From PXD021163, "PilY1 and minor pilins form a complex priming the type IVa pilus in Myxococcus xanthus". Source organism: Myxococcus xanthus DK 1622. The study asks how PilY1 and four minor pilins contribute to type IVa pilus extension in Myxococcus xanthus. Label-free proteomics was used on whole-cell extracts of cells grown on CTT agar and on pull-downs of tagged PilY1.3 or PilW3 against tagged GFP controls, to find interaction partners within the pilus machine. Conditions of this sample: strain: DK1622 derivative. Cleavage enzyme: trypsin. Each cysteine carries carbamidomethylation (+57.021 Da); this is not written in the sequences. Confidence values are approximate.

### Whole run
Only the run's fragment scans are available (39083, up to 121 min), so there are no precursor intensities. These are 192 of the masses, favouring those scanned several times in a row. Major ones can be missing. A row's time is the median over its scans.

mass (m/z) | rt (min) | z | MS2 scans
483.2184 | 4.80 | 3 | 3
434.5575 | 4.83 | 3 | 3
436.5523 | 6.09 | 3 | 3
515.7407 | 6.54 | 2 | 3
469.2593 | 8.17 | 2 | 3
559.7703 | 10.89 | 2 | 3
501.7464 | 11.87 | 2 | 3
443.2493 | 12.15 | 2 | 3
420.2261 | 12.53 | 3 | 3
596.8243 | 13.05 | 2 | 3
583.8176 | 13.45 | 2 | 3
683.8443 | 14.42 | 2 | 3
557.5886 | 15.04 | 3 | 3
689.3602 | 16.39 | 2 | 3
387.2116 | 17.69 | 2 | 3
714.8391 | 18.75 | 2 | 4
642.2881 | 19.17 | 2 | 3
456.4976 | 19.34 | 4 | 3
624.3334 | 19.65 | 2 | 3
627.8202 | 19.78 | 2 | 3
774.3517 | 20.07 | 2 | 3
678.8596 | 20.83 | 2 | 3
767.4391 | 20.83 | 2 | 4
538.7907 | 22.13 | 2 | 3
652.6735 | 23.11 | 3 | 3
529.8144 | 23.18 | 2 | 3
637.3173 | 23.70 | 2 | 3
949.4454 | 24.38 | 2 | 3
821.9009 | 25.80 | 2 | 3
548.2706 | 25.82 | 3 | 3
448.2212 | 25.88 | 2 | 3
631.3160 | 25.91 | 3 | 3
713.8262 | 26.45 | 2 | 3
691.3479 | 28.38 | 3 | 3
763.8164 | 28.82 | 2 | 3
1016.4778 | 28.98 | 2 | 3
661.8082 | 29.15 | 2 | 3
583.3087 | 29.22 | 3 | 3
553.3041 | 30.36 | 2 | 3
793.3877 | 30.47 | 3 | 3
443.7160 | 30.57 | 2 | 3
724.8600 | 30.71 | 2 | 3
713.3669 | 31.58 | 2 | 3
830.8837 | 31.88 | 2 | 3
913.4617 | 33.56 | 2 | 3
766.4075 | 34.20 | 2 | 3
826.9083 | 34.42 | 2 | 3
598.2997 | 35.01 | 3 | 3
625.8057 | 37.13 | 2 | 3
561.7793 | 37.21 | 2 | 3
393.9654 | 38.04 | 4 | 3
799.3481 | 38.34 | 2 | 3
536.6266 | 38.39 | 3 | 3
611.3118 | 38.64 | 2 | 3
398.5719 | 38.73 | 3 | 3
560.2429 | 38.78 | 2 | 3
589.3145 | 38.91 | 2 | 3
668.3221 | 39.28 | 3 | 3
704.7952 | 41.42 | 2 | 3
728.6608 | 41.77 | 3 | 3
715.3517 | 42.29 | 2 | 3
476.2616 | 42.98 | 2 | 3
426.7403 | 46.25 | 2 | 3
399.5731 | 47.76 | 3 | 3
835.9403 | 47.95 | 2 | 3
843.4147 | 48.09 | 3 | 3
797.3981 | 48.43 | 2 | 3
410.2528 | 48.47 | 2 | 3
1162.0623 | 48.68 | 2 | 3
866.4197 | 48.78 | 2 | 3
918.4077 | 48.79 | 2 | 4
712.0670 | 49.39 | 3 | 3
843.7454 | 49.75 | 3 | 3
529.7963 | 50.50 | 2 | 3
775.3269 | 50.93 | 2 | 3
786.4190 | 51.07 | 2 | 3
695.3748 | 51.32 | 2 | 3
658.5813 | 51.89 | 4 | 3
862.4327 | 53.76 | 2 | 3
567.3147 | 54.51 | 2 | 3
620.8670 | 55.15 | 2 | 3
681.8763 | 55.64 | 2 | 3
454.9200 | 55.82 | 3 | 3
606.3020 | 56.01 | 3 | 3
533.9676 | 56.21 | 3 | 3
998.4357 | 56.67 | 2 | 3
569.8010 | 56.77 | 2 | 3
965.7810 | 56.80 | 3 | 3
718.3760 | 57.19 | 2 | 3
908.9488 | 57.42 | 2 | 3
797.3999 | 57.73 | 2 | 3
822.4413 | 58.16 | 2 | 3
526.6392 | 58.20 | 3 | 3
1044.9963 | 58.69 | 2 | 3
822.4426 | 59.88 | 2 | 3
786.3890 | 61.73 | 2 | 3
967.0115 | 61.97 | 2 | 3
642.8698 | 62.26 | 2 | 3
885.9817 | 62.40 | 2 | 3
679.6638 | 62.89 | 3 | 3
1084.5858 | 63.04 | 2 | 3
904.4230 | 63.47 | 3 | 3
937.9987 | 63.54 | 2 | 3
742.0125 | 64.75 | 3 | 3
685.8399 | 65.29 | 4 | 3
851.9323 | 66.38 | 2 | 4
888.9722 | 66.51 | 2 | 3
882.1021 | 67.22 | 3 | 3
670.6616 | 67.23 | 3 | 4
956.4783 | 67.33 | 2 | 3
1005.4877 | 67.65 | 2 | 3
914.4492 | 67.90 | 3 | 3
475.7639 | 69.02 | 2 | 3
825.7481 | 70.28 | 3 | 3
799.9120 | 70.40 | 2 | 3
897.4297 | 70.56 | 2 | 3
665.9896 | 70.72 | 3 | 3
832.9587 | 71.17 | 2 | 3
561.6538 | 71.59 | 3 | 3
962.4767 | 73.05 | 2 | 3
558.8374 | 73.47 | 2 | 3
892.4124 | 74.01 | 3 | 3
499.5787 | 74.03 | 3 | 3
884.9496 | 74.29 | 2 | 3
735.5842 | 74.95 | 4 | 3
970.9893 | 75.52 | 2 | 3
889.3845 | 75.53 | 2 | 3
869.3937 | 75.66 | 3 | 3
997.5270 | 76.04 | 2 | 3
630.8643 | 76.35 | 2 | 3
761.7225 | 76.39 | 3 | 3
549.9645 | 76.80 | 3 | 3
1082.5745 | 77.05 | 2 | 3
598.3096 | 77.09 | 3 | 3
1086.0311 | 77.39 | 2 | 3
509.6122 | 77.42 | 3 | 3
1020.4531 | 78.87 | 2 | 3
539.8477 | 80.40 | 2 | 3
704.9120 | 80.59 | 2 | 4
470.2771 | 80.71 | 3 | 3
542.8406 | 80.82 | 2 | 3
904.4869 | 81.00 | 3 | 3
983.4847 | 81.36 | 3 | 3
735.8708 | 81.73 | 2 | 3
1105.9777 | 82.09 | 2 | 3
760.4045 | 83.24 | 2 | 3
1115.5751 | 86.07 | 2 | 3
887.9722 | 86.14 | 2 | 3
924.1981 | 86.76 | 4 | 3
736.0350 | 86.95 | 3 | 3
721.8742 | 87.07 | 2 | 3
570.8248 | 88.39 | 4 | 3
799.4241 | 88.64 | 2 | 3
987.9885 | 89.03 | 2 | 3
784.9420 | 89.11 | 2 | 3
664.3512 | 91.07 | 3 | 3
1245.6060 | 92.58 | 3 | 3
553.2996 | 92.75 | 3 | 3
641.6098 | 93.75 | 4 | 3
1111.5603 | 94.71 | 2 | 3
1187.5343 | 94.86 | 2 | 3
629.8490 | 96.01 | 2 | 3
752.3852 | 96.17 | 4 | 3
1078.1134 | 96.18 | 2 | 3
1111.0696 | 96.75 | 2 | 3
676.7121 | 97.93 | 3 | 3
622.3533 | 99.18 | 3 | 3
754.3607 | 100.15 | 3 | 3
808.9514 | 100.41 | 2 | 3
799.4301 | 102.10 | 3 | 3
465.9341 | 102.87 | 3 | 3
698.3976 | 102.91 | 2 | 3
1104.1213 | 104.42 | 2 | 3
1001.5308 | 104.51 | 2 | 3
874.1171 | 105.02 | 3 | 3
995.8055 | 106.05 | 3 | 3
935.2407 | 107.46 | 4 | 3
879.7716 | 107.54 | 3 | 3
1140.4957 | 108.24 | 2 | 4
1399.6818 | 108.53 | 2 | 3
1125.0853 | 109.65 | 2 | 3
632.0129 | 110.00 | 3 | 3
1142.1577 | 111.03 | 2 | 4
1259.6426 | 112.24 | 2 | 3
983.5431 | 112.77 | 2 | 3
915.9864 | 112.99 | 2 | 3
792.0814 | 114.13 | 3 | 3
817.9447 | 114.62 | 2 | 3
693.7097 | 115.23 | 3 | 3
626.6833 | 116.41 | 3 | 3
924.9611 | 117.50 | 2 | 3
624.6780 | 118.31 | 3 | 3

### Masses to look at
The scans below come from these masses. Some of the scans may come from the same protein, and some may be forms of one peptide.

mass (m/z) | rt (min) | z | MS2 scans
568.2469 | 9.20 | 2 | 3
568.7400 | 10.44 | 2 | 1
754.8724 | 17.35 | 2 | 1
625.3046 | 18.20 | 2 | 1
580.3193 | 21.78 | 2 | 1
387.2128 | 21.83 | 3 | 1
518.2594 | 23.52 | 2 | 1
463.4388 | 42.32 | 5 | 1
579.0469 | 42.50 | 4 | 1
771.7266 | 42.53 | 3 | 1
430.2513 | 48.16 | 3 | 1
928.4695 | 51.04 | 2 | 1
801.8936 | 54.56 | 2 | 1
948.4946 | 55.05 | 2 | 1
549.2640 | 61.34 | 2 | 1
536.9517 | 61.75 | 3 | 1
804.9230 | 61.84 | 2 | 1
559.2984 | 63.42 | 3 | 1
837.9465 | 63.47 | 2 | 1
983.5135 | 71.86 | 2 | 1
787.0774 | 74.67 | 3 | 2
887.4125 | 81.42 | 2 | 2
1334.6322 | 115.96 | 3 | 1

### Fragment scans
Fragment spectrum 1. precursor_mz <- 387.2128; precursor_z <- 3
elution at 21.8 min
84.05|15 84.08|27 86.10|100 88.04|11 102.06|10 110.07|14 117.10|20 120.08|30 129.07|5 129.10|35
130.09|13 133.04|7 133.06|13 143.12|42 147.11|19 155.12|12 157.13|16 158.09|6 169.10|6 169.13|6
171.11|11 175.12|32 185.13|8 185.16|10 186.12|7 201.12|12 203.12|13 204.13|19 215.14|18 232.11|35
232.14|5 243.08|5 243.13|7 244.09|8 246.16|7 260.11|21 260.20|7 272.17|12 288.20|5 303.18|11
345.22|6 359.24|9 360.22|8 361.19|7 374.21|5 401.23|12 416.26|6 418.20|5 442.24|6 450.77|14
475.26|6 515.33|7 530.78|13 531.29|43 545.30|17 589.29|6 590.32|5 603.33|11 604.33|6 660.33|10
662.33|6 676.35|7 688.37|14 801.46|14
Assignments:
ion	m/z
y1 +K	147.11
y2 +G	204.13
y4 +GV	360.22
y7 +GRN[+0.9840]	688.37
y8 +I	801.46
y8(2+)	401.23
y9(2+) +V	450.77
y10(2+) +C	530.78
b2 +VC	260.11
y1-18	129.10
y1-17	130.09
y2-18	186.12
a2	232.11
internal-IGRN[+0.9840]	442.24
immonium K-17	84.08
immonium L/I	86.10
immonium C(cam)	133.04
Ranked matches:
  VCVIGRN[+0.9840]GVGK (high)

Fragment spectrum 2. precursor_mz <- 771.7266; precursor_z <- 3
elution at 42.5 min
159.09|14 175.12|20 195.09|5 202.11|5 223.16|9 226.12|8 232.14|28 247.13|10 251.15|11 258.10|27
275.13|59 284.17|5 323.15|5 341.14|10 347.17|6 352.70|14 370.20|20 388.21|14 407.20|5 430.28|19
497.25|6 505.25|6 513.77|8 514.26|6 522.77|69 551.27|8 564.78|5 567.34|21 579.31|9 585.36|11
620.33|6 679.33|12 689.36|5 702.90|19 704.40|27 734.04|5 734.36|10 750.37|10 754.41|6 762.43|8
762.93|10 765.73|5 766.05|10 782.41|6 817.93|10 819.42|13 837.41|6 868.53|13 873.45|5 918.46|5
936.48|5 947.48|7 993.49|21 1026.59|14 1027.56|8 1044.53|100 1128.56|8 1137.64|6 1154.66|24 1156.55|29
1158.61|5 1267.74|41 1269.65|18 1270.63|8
Assignments:
ion	m/z
y1 +R	175.12
y4 +GVV	430.28
y5 +H	567.34
y5(2+)	284.17
y6 +H	704.40
y6(2+)	352.70
y7 +D	819.42
y8 +Q	947.48
y9 +P	1044.53
y9(2+)	522.77
y10(2+) +L	579.31
y12(2+) +GY	689.36
y14(2+) +SV	782.41
y15(2+) +A	817.93
b5	551.27
b6 +Q	679.33
b7 +A	750.37
b8 +S	837.41
b9 +V	936.48
b10 +G	993.49
b10(2+)	497.25
b11 +Y	1156.55
b12 +L	1269.65
y9-18(2+)	513.77
y9-17(2+)	514.26
y16-17(2+)	873.45
b9-18	918.46
a11	1128.56
p-18(3+)	765.73
p-17(3+)	766.05
internal-GH	195.09
internal-PQ	226.12
internal-HH-28	247.13
internal-HH	275.13
internal-GHQ	323.15
internal-PQD	341.14
immonium W	159.09
Ranked matches:
  IGWGHQASVGYLPQDHHGVVR (high)

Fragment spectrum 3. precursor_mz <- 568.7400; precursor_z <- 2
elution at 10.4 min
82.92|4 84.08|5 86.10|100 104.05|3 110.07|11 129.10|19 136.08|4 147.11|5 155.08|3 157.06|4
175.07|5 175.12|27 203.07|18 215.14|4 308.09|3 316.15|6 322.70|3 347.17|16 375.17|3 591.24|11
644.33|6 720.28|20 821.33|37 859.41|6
Assignments:
ion	m/z
y1 +R	175.12
y3 +GN[+0.9840]	347.17
y5 +ED	591.24
y6 +E	720.28
y7 +T	821.33
b2 +SD	203.07
b3 +I	316.15
a2	175.07
internal-IT	215.14
immonium L/I	86.10
Ranked matches:
  SDITEEDGN[+0.9840]R (high)

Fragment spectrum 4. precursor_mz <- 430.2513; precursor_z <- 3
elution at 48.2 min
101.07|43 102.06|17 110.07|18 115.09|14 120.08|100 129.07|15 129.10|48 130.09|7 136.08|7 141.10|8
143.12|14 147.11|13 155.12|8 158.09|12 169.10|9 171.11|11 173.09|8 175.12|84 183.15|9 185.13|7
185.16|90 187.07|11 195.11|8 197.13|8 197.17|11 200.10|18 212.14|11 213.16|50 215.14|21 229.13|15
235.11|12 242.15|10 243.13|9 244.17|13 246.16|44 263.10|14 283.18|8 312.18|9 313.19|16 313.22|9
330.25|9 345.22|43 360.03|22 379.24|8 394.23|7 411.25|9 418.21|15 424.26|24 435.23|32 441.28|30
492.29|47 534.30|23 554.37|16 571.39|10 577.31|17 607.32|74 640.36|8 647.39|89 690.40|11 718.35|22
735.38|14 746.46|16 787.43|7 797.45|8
Assignments:
ion	m/z
y1 +R	175.12
y2 +A	246.16
y3 +V	345.22
y4 +F	492.29
y5 +D	607.32
y6 +Q	735.38
b3 +KIA	313.22
b4 +Q	441.28
b5 +L	554.37
b7 +QD	797.45
y1-17	158.09
y2-17	229.13
y6-17	718.35
b4-17	424.26
b4-18(2+)	212.14
internal-IAQ	313.19
immonium Q	101.07
immonium F	120.08
Ranked matches:
  KIAQLQDFVAR (high)
Looks chimeric with: IVIVPYR, charge 2, m/z 430.27; its peaks: b2 213.16, y3 435.23, y4 534.30, y5 647.39, y6 746.46

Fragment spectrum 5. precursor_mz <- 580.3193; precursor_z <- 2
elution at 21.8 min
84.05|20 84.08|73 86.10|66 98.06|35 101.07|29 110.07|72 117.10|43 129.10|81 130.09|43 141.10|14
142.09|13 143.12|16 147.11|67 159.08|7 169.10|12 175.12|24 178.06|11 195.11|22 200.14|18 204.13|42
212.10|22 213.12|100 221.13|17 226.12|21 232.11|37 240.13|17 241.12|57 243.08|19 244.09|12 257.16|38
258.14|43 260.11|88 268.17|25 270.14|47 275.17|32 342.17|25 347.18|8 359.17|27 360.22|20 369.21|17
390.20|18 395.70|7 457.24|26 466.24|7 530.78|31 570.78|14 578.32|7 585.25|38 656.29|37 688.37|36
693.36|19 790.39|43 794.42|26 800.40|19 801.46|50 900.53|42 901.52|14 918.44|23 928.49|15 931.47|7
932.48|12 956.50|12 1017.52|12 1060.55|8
Same neutral mass as scan 1, in a different charge state and at about the same time. The peaks in common include scan 1's b2, y1, y2, y4, y7, y8 and y10(2+).
Assignments:
ion	m/z
y1 +K	147.11
y2 +G	204.13
y4 +GV	360.22
y7 +GRN[+0.9840]	688.37
y8 +I	801.46
y9 +V	900.53
y10 +C	1060.55
y10(2+)	530.78
b2 +VC	260.11
b3 +V	359.17
b7	800.40
b9 +GV	956.50
y1-18	129.10
y1-17	130.09
a2	232.11
immonium K-17	84.08
immonium L/I	86.10
Ranked matches:
  VCVIGRN[+0.9840]GVGK (high)

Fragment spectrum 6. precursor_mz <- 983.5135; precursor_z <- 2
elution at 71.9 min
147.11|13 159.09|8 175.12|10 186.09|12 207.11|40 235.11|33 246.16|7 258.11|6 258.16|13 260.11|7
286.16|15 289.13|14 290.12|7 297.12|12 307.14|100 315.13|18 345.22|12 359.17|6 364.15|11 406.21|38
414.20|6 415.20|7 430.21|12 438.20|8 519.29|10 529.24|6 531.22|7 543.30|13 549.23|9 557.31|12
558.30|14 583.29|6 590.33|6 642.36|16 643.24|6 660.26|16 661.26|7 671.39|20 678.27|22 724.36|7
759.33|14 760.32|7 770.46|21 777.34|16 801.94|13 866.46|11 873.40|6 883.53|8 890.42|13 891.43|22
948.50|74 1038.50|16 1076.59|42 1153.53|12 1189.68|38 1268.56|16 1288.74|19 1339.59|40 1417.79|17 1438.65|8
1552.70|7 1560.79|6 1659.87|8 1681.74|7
Assignments:
ion	m/z
y1 +K	147.11
y2 +C	307.14
y3 +V	406.21
y4 +L	519.29
y5 +A	590.33
y8 +PFN	948.50
y9 +K	1076.59
y10 +I	1189.68
y11 +V	1288.74
y12 +E	1417.79
y14(2+) +GQ	801.94
y15(2+) +E	866.46
b2 +SF	235.11
b3 +E	364.15
b5 +GQ	549.23
b6 +E	678.27
b7 +V	777.34
b8 +I	890.42
b13(2+)	724.36
b14 +L	1560.79
b15 +V	1659.87
y2-18	289.13
y2-17	290.12
b5-18	531.22
b6-18	660.26
b7-18	759.33
b7-17	760.32
b8-17	873.40
a2	207.11
internal-GQ	186.09
internal-QE	258.11
internal-VC	260.11
internal-EGQ-18	297.12
internal-EGQ	315.13
internal-PFN	359.17
internal-GQEV	414.20
internal-PFNALV	642.36
Ranked matches:
  SFEGQEVIKPFNALVCK (high)

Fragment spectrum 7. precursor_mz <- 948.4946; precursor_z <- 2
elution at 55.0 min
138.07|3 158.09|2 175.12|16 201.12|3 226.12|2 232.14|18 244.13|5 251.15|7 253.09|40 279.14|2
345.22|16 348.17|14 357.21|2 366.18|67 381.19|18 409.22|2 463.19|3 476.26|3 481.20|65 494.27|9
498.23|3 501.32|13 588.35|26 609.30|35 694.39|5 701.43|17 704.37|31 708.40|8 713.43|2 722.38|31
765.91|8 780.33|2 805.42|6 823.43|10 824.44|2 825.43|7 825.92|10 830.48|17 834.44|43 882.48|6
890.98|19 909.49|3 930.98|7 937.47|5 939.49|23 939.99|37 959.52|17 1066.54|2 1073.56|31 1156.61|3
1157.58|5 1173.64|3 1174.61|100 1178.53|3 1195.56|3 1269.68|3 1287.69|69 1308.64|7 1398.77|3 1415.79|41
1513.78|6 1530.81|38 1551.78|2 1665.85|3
Assignments:
ion	m/z
y1 +R	175.12
y2 +G	232.14
y3 +L	345.22
y5 +GV	501.32
y6 +S	588.35
y7 +I	701.43
y8 +E	830.48
y9 +E	959.52
y10 +N	1073.56
y11 +T	1174.61
y12 +L	1287.69
y13 +K	1415.79
y13(2+)	708.40
y14 +D	1530.81
y14(2+)	765.91
y15(2+) +H	834.44
y16(2+) +L	890.98
b3 +DLH	366.18
b4 +D	481.20
b5 +K	609.30
b6 +L	722.38
b7 +T	823.43
b8 +N	937.47
b10 +EE	1195.56
b11 +I	1308.64
y1-17	158.09
y11-17	1157.58
y12-18	1269.68
y13-17	1398.77
y14-17	1513.78
y15-18(2+)	825.43
y15-17(2+)	825.92
y16-17(2+)	882.48
b3-18	348.17
b4-18	463.19
b6-18	704.37
b7-18	805.42
b10-17	1178.53
a2	201.12
a6	694.39
p-18(2+)	939.49
p-17(2+)	939.99
internal-DK	244.13
internal-LH	251.15
internal-HD	253.09
internal-DKL	357.21
internal-HDK	381.19
internal-LHDK	494.27
Ranked matches:
  DLHDKLTNEEISGVLGR (high)

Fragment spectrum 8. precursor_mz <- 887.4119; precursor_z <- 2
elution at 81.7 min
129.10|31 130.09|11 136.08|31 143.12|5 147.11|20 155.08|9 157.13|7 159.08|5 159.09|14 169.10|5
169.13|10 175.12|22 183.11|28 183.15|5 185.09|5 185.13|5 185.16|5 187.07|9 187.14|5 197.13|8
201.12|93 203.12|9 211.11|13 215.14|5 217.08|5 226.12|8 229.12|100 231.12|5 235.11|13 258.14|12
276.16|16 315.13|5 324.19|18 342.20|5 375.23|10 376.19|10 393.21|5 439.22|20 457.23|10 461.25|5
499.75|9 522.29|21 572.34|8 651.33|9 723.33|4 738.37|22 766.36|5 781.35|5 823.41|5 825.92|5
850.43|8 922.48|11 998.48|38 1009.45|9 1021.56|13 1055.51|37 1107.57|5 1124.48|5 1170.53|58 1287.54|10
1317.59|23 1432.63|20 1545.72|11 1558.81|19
Assignments:
ion	m/z
y1 +K	147.11
y2 +E	276.16
y3 +V	375.23
y4 +F	522.29
y5 +E	651.33
y6 +S	738.37
y8 +PY	998.48
y8(2+)	499.75
y9 +G	1055.51
y10 +N[+0.9840]	1170.53
y11 +F	1317.59
y12 +D	1432.63
y13 +L	1545.72
b2 +EV	229.12
b3 +L	342.20
b4 +D	457.23
y1-18	129.10
y1-17	130.09
y2-18	258.14
b2-18	211.11
b3-18	324.19
b4-18	439.22
a2	201.12
internal-GP	155.08
internal-SE	217.08
internal-LDF	376.19
internal-PYSEFV	723.33
immonium Y	136.08
Ranked matches:
  EVLDFN[+0.9840]GPYSEFVEK (high)

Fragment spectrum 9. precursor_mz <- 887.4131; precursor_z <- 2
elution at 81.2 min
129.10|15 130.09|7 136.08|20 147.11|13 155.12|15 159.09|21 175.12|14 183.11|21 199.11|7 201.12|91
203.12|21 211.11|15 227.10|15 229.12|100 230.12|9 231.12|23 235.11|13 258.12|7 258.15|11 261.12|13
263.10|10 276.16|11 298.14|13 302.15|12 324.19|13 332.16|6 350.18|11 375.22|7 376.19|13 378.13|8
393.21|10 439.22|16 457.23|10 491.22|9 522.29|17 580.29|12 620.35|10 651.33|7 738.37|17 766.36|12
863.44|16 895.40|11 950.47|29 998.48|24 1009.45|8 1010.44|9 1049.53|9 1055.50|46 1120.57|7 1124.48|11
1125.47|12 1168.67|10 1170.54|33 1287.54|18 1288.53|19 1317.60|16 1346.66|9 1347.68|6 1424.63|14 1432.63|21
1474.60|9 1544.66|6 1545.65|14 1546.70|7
The same precursor as scan 8. Recurring here: scan 8's y4, y5, y6, y8, y9, y10, y11 and y12.
Assignments:
ion	m/z
y1 +K	147.11
y2 +E	276.16
y3 +V	375.22
y4 +F	522.29
y5 +E	651.33
y6 +S	738.37
y8 +PY	998.48
y9 +G	1055.50
y10 +N[+0.9840]	1170.54
y11 +F	1317.60
y12 +D	1432.63
b2 +EV	229.12
b4 +LD	457.23
y1-18	129.10
y1-17	130.09
y2-18	258.15
b2-18	211.11
b3-18	324.19
b4-18	439.22
a2	201.12
internal-DF-28	235.11
internal-PY	261.12
internal-DF	263.10
internal-DFN[+0.9840]	378.13
internal-LDFN[+0.9840]	491.22
immonium Y	136.08
Ranked matches:
  EVLDFN[+0.9840]GPYSEFVEK (high)

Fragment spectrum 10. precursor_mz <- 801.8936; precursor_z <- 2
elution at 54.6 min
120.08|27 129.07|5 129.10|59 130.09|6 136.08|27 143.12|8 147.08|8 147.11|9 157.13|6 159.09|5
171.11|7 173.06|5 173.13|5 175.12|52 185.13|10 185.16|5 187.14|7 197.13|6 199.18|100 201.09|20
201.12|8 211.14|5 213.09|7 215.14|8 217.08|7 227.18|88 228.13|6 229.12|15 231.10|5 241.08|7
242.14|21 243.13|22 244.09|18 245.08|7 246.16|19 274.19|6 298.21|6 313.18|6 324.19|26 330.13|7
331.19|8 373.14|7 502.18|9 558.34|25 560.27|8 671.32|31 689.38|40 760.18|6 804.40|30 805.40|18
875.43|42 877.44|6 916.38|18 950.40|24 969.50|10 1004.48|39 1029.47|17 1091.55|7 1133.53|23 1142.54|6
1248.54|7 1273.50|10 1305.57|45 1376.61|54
Assignments:
ion	m/z
y1 +R	175.12
y2 +V	274.19
y5 +GNI	558.34
y6 +M	689.38
y7 +D	804.40
y8 +A	875.43
y9 +E	1004.48
y10 +E	1133.53
y11 +D	1248.54
y12 +G	1305.57
y13 +A	1376.61
b2 +IL	227.18
b3 +A	298.21
a2	199.18
internal-AG	129.07
internal-LA-28	157.13
internal-GD	173.06
internal-LA	185.13
internal-EA	201.09
internal-DE-28	217.08
internal-NI	228.13
internal-AGD	244.09
internal-DE	245.08
internal-EEA	330.13
internal-AGDE	373.14
Ranked matches:
  ILAGDEEADMGNIVR (high)

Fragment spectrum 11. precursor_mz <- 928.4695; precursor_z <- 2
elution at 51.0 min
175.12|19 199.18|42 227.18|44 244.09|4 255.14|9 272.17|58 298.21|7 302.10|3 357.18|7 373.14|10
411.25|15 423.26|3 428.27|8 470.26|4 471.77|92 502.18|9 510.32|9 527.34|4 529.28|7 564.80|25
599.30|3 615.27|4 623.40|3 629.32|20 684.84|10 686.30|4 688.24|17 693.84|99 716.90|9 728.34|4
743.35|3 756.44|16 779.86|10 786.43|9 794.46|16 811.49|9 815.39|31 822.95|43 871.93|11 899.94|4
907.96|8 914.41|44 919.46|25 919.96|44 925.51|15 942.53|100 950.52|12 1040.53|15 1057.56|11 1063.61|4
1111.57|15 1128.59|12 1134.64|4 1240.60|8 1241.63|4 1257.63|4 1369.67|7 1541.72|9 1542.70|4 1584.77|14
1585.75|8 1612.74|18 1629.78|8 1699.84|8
Compared with scan 10, the neutral mass is about 253.15 Da heavier. The peaks in common include that scan's b2, b3 and y1. Moved by the same mass: that scan's y2 to 527.34 (y4 here), y5 to 811.49 (y7 here), y6 to 942.53 (y8 here), y7 to 1057.56 (y9 here), y8 to 1128.59 (y10 here).
Assignments:
ion	m/z
y1 +R	175.12
y2 +P	272.17
y3 +R	428.27
y4 +V	527.34
y7 +GNI	811.49
y8 +M	942.53
y8(2+)	471.77
y9 +D	1057.56
y9(2+)	529.28
y10 +A	1128.59
y10(2+)	564.80
y11 +E	1257.63
y11(2+)	629.32
y12(2+) +E	693.84
y14(2+) +GD	779.86
y15(2+) +A	815.39
y16(2+) +L	871.93
b2 +IL	227.18
b3 +A	298.21
b5 +GD	470.26
b6 +E	599.30
b7 +E	728.34
b9 +AD	914.41
b15	1584.77
y2-17	255.14
y3-17	411.25
y4-17	510.32
y5-17	623.40
y7-17	794.46
y8-17	925.51
y9-17	1040.53
y10-17	1111.57
y11-17	1240.60
y12-18(2+)	684.84
y15-17	1612.74
a2	199.18
p-18(2+)	919.46
p-17(2+)	919.96
internal-AGD	244.09
internal-GDE	302.10
internal-LAGD	357.18
internal-AGDE	373.14
Ranked matches:
  ILAGDEEADMGNIVRPR (high)

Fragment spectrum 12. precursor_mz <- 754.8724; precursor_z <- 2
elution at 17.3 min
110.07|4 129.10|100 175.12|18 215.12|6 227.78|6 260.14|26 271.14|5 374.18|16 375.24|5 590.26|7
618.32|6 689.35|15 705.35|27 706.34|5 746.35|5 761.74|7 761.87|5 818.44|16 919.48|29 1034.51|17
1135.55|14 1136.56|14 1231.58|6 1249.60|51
Assignments:
ion	m/z
y1 +R	175.12
y3 +TV	375.24
y6 +GGE	618.32
y7 +S	705.35
y8 +L	818.44
y9 +T	919.48
y10 +D	1034.51
y11 +T	1135.55
y12 +N	1249.60
y13(2+) +K	689.35
b2 +MK	260.14
b3 +N	374.18
b5 +TD	590.26
y12-18	1231.58
p-17(2+)	746.35
y11 iso1	1136.56
Ranked matches:
  MKNTDTLSGGETVR (high)

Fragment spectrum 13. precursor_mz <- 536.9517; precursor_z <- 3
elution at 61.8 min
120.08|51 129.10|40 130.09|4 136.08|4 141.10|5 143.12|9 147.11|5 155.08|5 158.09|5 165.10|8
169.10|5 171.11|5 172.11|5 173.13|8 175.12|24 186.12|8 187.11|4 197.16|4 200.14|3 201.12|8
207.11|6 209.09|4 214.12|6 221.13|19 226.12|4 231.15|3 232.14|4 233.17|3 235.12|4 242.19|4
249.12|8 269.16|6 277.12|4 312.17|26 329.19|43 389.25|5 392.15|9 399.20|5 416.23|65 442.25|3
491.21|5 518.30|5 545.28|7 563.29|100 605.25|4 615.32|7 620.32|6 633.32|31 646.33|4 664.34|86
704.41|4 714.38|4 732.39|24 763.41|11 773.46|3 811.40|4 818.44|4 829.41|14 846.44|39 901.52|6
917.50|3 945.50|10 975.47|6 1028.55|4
Assignments:
ion	m/z
y1 +R	175.12
y2 +G	232.14
y3 +P	329.19
y3(2+)	165.10
y4 +S	416.23
y5 +F	563.29
y6 +T	664.34
y7 +V	763.41
b2 +KL	242.19
b3 +F	389.25
b4 +E	518.30
b5 +D	633.32
b6 +V	732.39
b7 +N	846.44
b8 +V	945.50
y1-17	158.09
y3-17	312.17
y4-17	399.20
y5-18	545.28
y6-18	646.33
b3-18(2+)	186.12
b5-18	615.32
b6-18	714.38
b7-17	829.41
b9-18	1028.55
a7	818.44
internal-PG	155.08
internal-VT-28	173.13
internal-VT	201.12
internal-VN	214.12
internal-TF-28	221.13
internal-TF	249.12
internal-FE	277.12
internal-FED	392.15
internal-FEDV	491.21
immonium F	120.08
Ranked matches:
  KLFEDVNVTFSPGR (high)

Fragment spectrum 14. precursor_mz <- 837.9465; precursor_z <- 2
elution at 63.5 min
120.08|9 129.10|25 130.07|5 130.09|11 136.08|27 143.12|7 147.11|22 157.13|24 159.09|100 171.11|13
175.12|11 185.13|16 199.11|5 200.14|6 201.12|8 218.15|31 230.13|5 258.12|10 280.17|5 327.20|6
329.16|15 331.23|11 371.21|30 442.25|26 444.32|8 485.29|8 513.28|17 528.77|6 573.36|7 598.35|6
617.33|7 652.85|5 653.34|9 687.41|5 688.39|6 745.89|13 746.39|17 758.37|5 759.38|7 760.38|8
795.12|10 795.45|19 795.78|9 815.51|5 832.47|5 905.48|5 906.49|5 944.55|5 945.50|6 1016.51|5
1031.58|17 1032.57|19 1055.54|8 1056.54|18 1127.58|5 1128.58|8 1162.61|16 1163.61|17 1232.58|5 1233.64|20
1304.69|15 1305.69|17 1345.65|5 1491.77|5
Assignments:
ion	m/z
y1 +K	147.11
y2 +A	218.15
y3 +L	331.23
y4 +L	444.32
y5 +E	573.36
y6 +N	687.41
y7 +K	815.51
y8 +E	944.55
y9 +S	1031.58
y10 +M	1162.61
y11 +A	1233.64
y11(2+)	617.33
y12 +A	1304.69
y12(2+)	652.85
y13(2+) +W	745.89
b2 +AL	185.13
b3 +W	371.21
b4 +A	442.25
b5 +A	513.28
y1-18	129.10
y1-17	130.09
y2-18	200.14
y2-17	201.12
a2	157.13
a5	485.29
internal-WA-28	230.13
internal-WA	258.12
internal-WAA	329.16
immonium W	159.09
y13(2+) iso1	746.39
y10 iso1	1163.61
y12 iso1	1305.69
Ranked matches:
  ALWAAMSEKNELLAK (high)

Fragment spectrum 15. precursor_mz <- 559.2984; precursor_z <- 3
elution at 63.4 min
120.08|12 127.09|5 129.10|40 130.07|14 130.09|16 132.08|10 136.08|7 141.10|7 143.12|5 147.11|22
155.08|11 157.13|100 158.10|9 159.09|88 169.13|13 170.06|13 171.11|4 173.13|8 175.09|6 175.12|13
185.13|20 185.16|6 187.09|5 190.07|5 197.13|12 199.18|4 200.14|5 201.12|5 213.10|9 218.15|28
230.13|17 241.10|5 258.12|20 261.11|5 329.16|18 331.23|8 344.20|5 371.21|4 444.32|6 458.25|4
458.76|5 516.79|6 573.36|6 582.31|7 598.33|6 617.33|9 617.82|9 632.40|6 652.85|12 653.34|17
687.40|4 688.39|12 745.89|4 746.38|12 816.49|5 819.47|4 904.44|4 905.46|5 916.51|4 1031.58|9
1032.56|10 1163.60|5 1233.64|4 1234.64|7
Compared with scan 14, the neutral mass is about 0.99 Da heavier. Recurring here: that scan's b2, b3, y1, y2, y3, y4 and y5. Shifted by that mass: scan 14's y6 to 688.39, y7 to 816.49, y9 to 1032.56, y10 to 1163.60, y11 to 1234.64.
Assignments:
ion	m/z
y1 +K	147.11
y2 +A	218.15
y3 +L	331.23
y4 +L	444.32
y5 +E	573.36
y6 +N[+0.9840]	688.39
y7 +K	816.49
y9 +SE	1032.56
y9(2+)	516.79
y10 +M	1163.60
y10(2+)	582.31
y11 +A	1234.64
y11(2+)	617.82
y12(2+) +A	653.34
y13(2+) +W	746.38
b2 +AL	185.13
b3 +W	371.21
y1-18	129.10
y1-17	130.09
y2-18	200.14
y2-17	201.12
a2	157.13
internal-WA-28	230.13
internal-WA	258.12
internal-WAA	329.16
immonium W	159.09
Ranked matches:
  ALWAAMSEKN[+0.9840]ELLAK (high)

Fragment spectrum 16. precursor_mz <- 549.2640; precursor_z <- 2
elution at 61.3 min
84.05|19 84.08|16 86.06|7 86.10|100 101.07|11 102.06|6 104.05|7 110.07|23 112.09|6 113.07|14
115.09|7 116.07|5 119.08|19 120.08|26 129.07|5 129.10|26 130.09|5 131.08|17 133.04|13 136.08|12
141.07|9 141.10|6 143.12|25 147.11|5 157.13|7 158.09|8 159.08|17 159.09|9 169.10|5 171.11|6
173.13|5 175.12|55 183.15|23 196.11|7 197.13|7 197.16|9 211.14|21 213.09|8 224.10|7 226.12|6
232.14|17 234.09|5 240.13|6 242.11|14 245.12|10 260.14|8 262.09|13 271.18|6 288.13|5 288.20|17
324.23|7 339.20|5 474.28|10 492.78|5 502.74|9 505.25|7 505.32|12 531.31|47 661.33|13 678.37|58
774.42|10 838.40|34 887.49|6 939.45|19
Assignments:
ion	m/z
y1 +R	175.12
y2 +L	288.20
y3 +W	474.28
y4 +G	531.31
y5 +F	678.37
y6 +C	838.40
y7 +T	939.45
b2 +GT	159.08
y1-17	158.09
y2-17	271.18
b2-18	141.07
b3-18	242.11
a2	131.08
internal-TC-28	234.09
internal-TC	262.09
immonium L/I	86.10
immonium R-17	112.09
immonium F	120.08
immonium C(cam)	133.04
immonium W	159.09
Ranked matches:
  GTTCFGWLR (high)

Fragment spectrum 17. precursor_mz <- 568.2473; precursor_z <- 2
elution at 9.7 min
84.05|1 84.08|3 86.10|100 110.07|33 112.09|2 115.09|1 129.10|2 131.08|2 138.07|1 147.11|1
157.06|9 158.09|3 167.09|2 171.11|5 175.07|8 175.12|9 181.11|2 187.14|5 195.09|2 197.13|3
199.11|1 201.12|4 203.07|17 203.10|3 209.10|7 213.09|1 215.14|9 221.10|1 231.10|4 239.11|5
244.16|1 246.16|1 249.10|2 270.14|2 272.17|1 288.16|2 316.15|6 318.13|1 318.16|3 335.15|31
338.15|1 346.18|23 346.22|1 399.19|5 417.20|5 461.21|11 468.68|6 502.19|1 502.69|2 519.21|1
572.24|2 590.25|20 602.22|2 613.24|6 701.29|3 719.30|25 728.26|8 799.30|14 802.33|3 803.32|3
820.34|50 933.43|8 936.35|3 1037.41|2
Relative to scan 3, this peptide measures about 0.99 Da lighter. The peaks in common include scan 3's b2, b3 and y1. Moved by the same mass: scan 3's y3 to 346.18, y5 to 590.25, y6 to 719.30, y7 to 820.34.
Assignments:
ion	m/z
y1 +R	175.12
y3 +GN	346.18
y4 +D	461.21
y5 +E	590.25
y6 +E	719.30
y7 +T	820.34
y8 +I	933.43
b2 +SD	203.07
b3 +I	316.15
b4 +T	417.20
y1-17	158.09
y5-18	572.24
y6-18	701.29
y7-18	802.33
y7-17	803.32
b4-18	399.19
a2	175.07
a3	288.16
internal-IT-28	187.14
internal-IT-18	197.13
internal-TE-28	203.10
internal-TE-18	213.09
internal-IT	215.14
internal-TE	231.10
immonium E-18	84.05
immonium L/I	86.10
immonium R-17	112.09
Ranked matches:
  SDITEEDGNR (high)

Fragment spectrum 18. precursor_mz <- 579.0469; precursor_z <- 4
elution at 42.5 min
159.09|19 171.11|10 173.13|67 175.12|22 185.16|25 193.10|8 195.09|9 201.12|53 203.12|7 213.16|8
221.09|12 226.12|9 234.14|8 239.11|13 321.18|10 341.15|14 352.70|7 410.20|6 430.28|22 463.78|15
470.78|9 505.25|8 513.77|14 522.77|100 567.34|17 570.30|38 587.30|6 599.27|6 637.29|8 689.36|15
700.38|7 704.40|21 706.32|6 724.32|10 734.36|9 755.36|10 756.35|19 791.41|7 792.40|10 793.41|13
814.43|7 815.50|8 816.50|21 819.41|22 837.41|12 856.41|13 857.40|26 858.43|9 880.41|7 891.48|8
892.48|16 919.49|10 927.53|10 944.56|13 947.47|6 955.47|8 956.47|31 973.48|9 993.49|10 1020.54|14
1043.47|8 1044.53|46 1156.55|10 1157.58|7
Same neutral mass as scan 2, at another charge and at about the same time. Recurring here: scan 2's y4, y5, y6, y6(2+), y8, y9, y9(2+) and y12(2+).
Assignments:
ion	m/z
y1 +R	175.12
y4 +GVV	430.28
y5 +H	567.34
y6 +H	704.40
y6(2+)	352.70
y8 +QD	947.47
y9 +P	1044.53
y9(2+)	522.77
y12(2+) +GYL	689.36
b2 +IG	171.11
b8	837.41
b10 +VG	993.49
b11 +Y	1156.55
y9-18(2+)	513.77
b8-18(2+)	410.20
internal-PQD	341.15
immonium W	159.09
Ranked matches:
  IGWGHQASVGYLPQDHHGVVR (high)

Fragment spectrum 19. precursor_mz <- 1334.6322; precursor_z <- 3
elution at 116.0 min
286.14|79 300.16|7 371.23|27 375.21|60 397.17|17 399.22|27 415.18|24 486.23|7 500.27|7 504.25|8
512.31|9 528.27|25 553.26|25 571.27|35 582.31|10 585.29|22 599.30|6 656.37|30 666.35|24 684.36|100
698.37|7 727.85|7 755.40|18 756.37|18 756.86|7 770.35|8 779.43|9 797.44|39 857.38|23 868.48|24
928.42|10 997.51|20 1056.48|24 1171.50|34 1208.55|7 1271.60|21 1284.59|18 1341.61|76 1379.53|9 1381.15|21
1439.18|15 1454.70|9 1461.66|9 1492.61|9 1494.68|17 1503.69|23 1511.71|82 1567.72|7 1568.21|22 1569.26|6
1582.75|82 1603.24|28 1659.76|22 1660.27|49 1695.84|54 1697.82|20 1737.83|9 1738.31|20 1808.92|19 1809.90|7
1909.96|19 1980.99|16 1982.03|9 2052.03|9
Assignments:
ion	m/z
y3 +PMK	375.21
y4 +E	504.25
y6 +HE	770.35
y7 +S	857.38
y8 +A	928.42
y9 +Q	1056.48
y10 +D	1171.50
y11 +I	1284.59
y12 +G	1341.61
y13 +L	1454.70
y13(2+)	727.85
y14 +G	1511.71
y14(2+)	756.37
y15 +A	1582.75
y16 +L	1695.84
y17 +L	1808.92
y18 +T	1909.96
y19 +A	1980.99
y20 +A	2052.03
y27(2+)	1381.15
y30(2+) +EED	1567.72
y31(2+) +A	1603.24
y32(2+) +I	1659.76
y34(2+) +GV	1737.83
b3 +LGD	286.14
b4 +L	399.22
b5 +E	528.27
b6 +G	585.29
b7 +V	684.36
b8 +I	797.44
b9 +A	868.48
b10 +E	997.51
b14	1461.66
y4-18	486.23
y14-17	1494.68
b7-18	666.35
b8-18	779.43
a4	371.23
a5	500.27
a7	656.37
internal-LEG	300.16
internal-GDLE	415.18
y30(2+) iso1	1568.21
y32(2+) iso1	1660.27
Ranked matches:
  LGDLEGVIAEEDGYSAESDAATLLAGLGIDQASHEEPMK (high)

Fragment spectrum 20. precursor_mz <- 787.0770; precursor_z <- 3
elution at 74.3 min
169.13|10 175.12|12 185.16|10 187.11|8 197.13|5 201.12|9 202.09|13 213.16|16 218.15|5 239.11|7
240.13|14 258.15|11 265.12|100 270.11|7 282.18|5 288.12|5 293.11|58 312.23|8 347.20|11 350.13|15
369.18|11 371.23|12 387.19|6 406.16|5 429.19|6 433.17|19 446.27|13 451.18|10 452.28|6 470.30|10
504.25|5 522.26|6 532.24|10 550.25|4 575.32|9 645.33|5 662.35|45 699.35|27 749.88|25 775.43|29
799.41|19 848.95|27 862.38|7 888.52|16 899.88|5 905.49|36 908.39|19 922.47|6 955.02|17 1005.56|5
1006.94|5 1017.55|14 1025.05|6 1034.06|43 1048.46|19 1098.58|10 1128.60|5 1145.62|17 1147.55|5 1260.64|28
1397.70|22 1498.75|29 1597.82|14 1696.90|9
Assignments:
ion	m/z
y1 +R	175.12
y3 +AT	347.20
y4 +V	446.27
y5 +E	575.32
y6 +S	662.35
y7 +I	775.43
y8 +L	888.52
y9 +E	1017.55
y10 +Q	1145.62
y11 +D	1260.64
y12 +H	1397.70
y12(2+)	699.35
y13 +T	1498.75
y13(2+)	749.88
y14 +V	1597.82
y14(2+)	799.41
y15 +V	1696.90
y15(2+)	848.95
y16(2+) +I	905.49
y17(2+) +V	955.02
y18(2+) +T	1005.56
y19(2+) +G	1034.06
y20(2+) +E	1098.58
b2 +YE	293.11
b3 +G	350.13
b4 +T	451.18
b5 +V	550.25
y10-17	1128.60
y19-18(2+)	1025.05
b4-18	433.17
b5-18	532.24
b6-18	645.33
a2	265.12
internal-VI-28	185.16
internal-TV	201.12
internal-VI	213.16
internal-TH	239.11
internal-GTV-18	240.13
internal-GTV	258.15
internal-EGT-18	270.11
internal-EGT	288.12
internal-VIV	312.23
internal-GTVI	371.23
internal-EGTV	387.19
Ranked matches:
  YEGTVIVVTHDQELISEVATR (high)

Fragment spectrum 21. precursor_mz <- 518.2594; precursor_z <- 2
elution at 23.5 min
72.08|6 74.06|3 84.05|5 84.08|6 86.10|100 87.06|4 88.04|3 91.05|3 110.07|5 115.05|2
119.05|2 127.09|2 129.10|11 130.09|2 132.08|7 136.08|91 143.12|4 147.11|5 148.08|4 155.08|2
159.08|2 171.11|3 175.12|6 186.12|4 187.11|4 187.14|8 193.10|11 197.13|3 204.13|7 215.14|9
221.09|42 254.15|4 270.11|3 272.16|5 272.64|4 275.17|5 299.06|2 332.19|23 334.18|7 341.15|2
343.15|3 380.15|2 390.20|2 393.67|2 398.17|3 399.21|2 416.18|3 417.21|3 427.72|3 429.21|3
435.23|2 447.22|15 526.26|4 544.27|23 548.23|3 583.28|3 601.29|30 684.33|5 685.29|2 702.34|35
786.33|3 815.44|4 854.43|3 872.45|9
Assignments:
ion	m/z
y1 +K	147.11
y2 +G	204.13
y3 +A	275.17
y4 +G	332.19
y5 +N[+0.9840]	447.22
y6 +P	544.27
y6(2+)	272.64
y7 +G	601.29
y8 +T	702.34
y10 +GL	872.45
b2 +YG	221.09
b3 +L	334.18
b4 +T	435.23
y1-18	129.10
y1-17	130.09
y2-18	186.12
y2-17	187.11
y8-18	684.33
y9-18(2+)	399.21
y10-18	854.43
y10-18(2+)	427.72
b4-18	417.21
a2	193.10
internal-GP-28	127.09
internal-GL-28	143.12
internal-GP	155.08
internal-TG	159.08
internal-GL	171.11
internal-LT-28	187.14
internal-LT-18	197.13
internal-LT	215.14
internal-GLT-18	254.15
internal-GPN[+0.9840]	270.11
internal-GLT	272.16
internal-PN[+0.9840]GA	341.15
internal-PN[+0.9840]GAG	398.17
immonium T	74.06
immonium K-17	84.08
immonium L/I	86.10
immonium Y	136.08
Ranked matches:
  YGLTGPN[+0.9840]GAGK (high)

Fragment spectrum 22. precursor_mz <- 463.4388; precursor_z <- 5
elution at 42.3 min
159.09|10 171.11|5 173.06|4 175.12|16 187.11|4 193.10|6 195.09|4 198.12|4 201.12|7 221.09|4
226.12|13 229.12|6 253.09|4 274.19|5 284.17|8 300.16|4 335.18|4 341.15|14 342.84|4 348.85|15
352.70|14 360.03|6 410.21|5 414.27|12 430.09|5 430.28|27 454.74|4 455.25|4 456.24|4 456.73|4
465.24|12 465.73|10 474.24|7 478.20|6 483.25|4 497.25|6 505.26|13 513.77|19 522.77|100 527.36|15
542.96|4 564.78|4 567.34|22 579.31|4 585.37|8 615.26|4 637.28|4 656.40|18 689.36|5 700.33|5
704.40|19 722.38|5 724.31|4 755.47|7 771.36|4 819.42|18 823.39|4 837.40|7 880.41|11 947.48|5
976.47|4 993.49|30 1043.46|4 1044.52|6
The same neutral mass as scan 2, in a different charge state and at about the same time. Recurring here: scan 2's y5(2+), y6, y6(2+), y7, y8, y9(2+), y10(2+) and y12(2+).
Assignments:
ion	m/z
y1 +R	175.12
y2 +V	274.19
y4 +GV	430.28
y5 +H	567.34
y5(2+)	284.17
y6 +H	704.40
y6(2+)	352.70
y7 +D	819.42
y7(2+)	410.21
y8 +Q	947.48
y8(2+)	474.24
y9(2+) +P	522.77
y9(3+)	348.85
y10(2+) +L	579.31
y12(2+) +GY	689.36
b2 +IG	171.11
b8	837.40
b10 +VG	993.49
b10(2+)	497.25
y8-18(2+)	465.24
y8-17(2+)	465.73
y9-18(2+)	513.77
internal-SV	187.11
internal-GY-28	193.10
internal-GH	195.09
internal-PQ-28	198.12
internal-GY	221.09
internal-PQ	226.12
internal-DH	253.09
internal-PQD	341.15
internal-PQDH	478.20
immonium W	159.09
Ranked matches:
  IGWGHQASVGYLPQDHHGVVR (high)

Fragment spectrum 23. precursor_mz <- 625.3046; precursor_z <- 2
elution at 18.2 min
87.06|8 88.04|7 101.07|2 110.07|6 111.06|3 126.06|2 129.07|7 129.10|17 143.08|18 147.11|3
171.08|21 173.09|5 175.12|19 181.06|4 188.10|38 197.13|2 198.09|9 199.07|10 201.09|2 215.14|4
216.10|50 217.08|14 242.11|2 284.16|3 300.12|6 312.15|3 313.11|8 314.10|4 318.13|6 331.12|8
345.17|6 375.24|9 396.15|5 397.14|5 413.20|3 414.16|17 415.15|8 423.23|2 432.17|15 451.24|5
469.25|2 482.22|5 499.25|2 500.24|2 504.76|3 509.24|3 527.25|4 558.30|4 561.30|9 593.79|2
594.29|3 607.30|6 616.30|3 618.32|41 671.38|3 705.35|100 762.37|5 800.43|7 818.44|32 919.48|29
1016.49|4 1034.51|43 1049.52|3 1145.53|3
Relative to scan 12, this peptide measures about 259.14 Da lighter. Recurring here: that scan's y1, y3, y6, y7, y8, y9 and y10. Moved by the same mass: that scan's b5 to 331.12 (b3 here).
Assignments:
ion	m/z
y1 +R	175.12
y3 +TV	375.24
y5 +GE	561.30
y6 +G	618.32
y7 +S	705.35
y8 +L	818.44
y9 +T	919.48
y10 +D	1034.51
b2 +NT	216.10
b3 +D	331.12
b4 +T	432.17
y8-18	800.43
y9-18(2+)	451.24
y10-17(2+)	509.24
b2-18	198.09
b2-17	199.07
b3-18	313.11
b3-17	314.10
b4-18	414.16
b4-17	415.15
b5-18	527.25
a1	87.06
a2	188.10
p-18(2+)	616.30
internal-TL-18	197.13
internal-TL	215.14
internal-TD	217.08
internal-TDT-18	300.12
internal-TDT	318.13
immonium D	88.04
Ranked matches:
  NTDTLSGGETVR (high)

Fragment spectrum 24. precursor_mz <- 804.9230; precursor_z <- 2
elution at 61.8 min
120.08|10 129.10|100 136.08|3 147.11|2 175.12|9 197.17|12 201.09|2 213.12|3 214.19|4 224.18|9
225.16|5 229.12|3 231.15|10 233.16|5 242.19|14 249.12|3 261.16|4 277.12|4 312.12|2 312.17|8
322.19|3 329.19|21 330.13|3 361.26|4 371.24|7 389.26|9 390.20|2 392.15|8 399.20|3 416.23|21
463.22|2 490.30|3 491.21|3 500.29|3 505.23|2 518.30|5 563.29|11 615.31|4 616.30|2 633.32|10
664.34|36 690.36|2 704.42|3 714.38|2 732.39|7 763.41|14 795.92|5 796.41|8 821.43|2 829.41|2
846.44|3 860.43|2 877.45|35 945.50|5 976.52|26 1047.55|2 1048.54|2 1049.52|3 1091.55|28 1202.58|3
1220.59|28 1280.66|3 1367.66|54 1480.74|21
Same neutral mass as scan 13, in a different charge state and at about the same time. Recurring here: scan 13's b7, b8, y1, y3, y4, y5, y6 and y7.
Assignments:
ion	m/z
y1 +R	175.12
y3 +PG	329.19
y4 +S	416.23
y5 +F	563.29
y6 +T	664.34
y7 +V	763.41
y8 +N	877.45
y9 +V	976.52
y10 +D	1091.55
y11 +E	1220.59
y12 +F	1367.66
y13 +L	1480.74
b2 +KL	242.19
b3 +F	389.26
b4 +E	518.30
b5 +D	633.32
b6 +V	732.39
b7 +N	846.44
b8 +V	945.50
b11 +TFS	1280.66
y3-17	312.17
y4-17	399.20
y8-17	860.43
y11-18	1202.58
b2-18	224.18
b2-17	225.16
b3-18	371.24
b4-18	500.29
b5-18	615.31
b5-17	616.30
b6-18	714.38
b7-17	829.41
a2	214.19
a3	361.26
a4	490.30
p-18(2+)	795.92
p-17(2+)	796.41
internal-LF-28	233.16
internal-TF	249.12
internal-LF	261.16
internal-FE	277.12
internal-LFE	390.20
internal-FED	392.15
internal-FEDV	491.21
internal-LFED	505.23
immonium F	120.08
Ranked matches:
  KLFEDVNVTFSPGR (high)

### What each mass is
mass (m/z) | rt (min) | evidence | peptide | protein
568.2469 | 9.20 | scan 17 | SDITEEDGNR | Probable ATP-binding protein YbiT (Q1D3L9)
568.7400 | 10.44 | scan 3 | SDITEEDGN[+0.9840]R | Probable ATP-binding protein YbiT (Q1D3L9)
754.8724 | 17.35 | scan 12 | MKNTDTLSGGETVR | Probable ATP-binding protein YbiT (Q1D3L9)
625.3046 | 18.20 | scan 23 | NTDTLSGGETVR | Probable ATP-binding protein YbiT (Q1D3L9)
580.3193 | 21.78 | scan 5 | VCVIGRN[+0.9840]GVGK | Probable ATP-binding protein YbiT (Q1D3L9)
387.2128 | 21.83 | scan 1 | VCVIGRN[+0.9840]GVGK | Probable ATP-binding protein YbiT (Q1D3L9)
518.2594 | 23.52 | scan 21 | YGLTGPN[+0.9840]GAGK | Probable ATP-binding protein YbiT (Q1D3L9)
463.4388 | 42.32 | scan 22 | IGWGHQASVGYLPQDHHGVVR | Probable ATP-binding protein YbiT (Q1D3L9)
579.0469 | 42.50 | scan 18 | IGWGHQASVGYLPQDHHGVVR | Probable ATP-binding protein YbiT (Q1D3L9)
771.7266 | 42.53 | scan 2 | IGWGHQASVGYLPQDHHGVVR | Probable ATP-binding protein YbiT (Q1D3L9)
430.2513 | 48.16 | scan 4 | KIAQLQDFVAR | Probable ATP-binding protein YbiT (Q1D3L9)
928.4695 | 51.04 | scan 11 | ILAGDEEADMGNIVRPR | Probable ATP-binding protein YbiT (Q1D3L9)
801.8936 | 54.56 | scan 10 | ILAGDEEADMGNIVR | Probable ATP-binding protein YbiT (Q1D3L9)
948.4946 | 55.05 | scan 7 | DLHDKLTNEEISGVLGR | Probable ATP-binding protein YbiT (Q1D3L9)
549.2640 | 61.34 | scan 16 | GTTCFGWLR | Probable ATP-binding protein YbiT (Q1D3L9)
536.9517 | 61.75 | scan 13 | KLFEDVNVTFSPGR | Probable ATP-binding protein YbiT (Q1D3L9)
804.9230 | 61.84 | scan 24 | KLFEDVNVTFSPGR | Probable ATP-binding protein YbiT (Q1D3L9)
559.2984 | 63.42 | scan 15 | ALWAAMSEKN[+0.9840]ELLAK | Probable ATP-binding protein YbiT (Q1D3L9)
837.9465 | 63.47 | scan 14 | ALWAAMSEKNELLAK | Probable ATP-binding protein YbiT (Q1D3L9)
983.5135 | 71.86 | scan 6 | SFEGQEVIKPFNALVCK | Probable ATP-binding protein YbiT (Q1D3L9)
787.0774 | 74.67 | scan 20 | YEGTVIVVTHDQELISEVATR | Probable ATP-binding protein YbiT (Q1D3L9)
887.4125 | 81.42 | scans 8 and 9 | EVLDFN[+0.9840]GPYSEFVEK | Probable ATP-binding protein YbiT (Q1D3L9)
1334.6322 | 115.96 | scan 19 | LGDLEGVIAEEDGYSAESDAATLLAGLGIDQASHEEPMK | Probable ATP-binding protein YbiT (Q1D3L9)

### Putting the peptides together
- Scans 1, 2, 3, 4, 5, 6, 7, 8, 9, 10, 11, 12, 13, 14, 15, 16, 17, 18, 19, 20, 21, 22, 23 and 24: 17 peptides of Probable ATP-binding protein YbiT (MXAN_4586, Q1D3L9). These scans cover residues 15-28, 30-40, 46-62, 89-152, 259-269, 325-341, 345-355, 373-393, 395-420, 429-442, 480-500 and 509-523 of its 532 residues.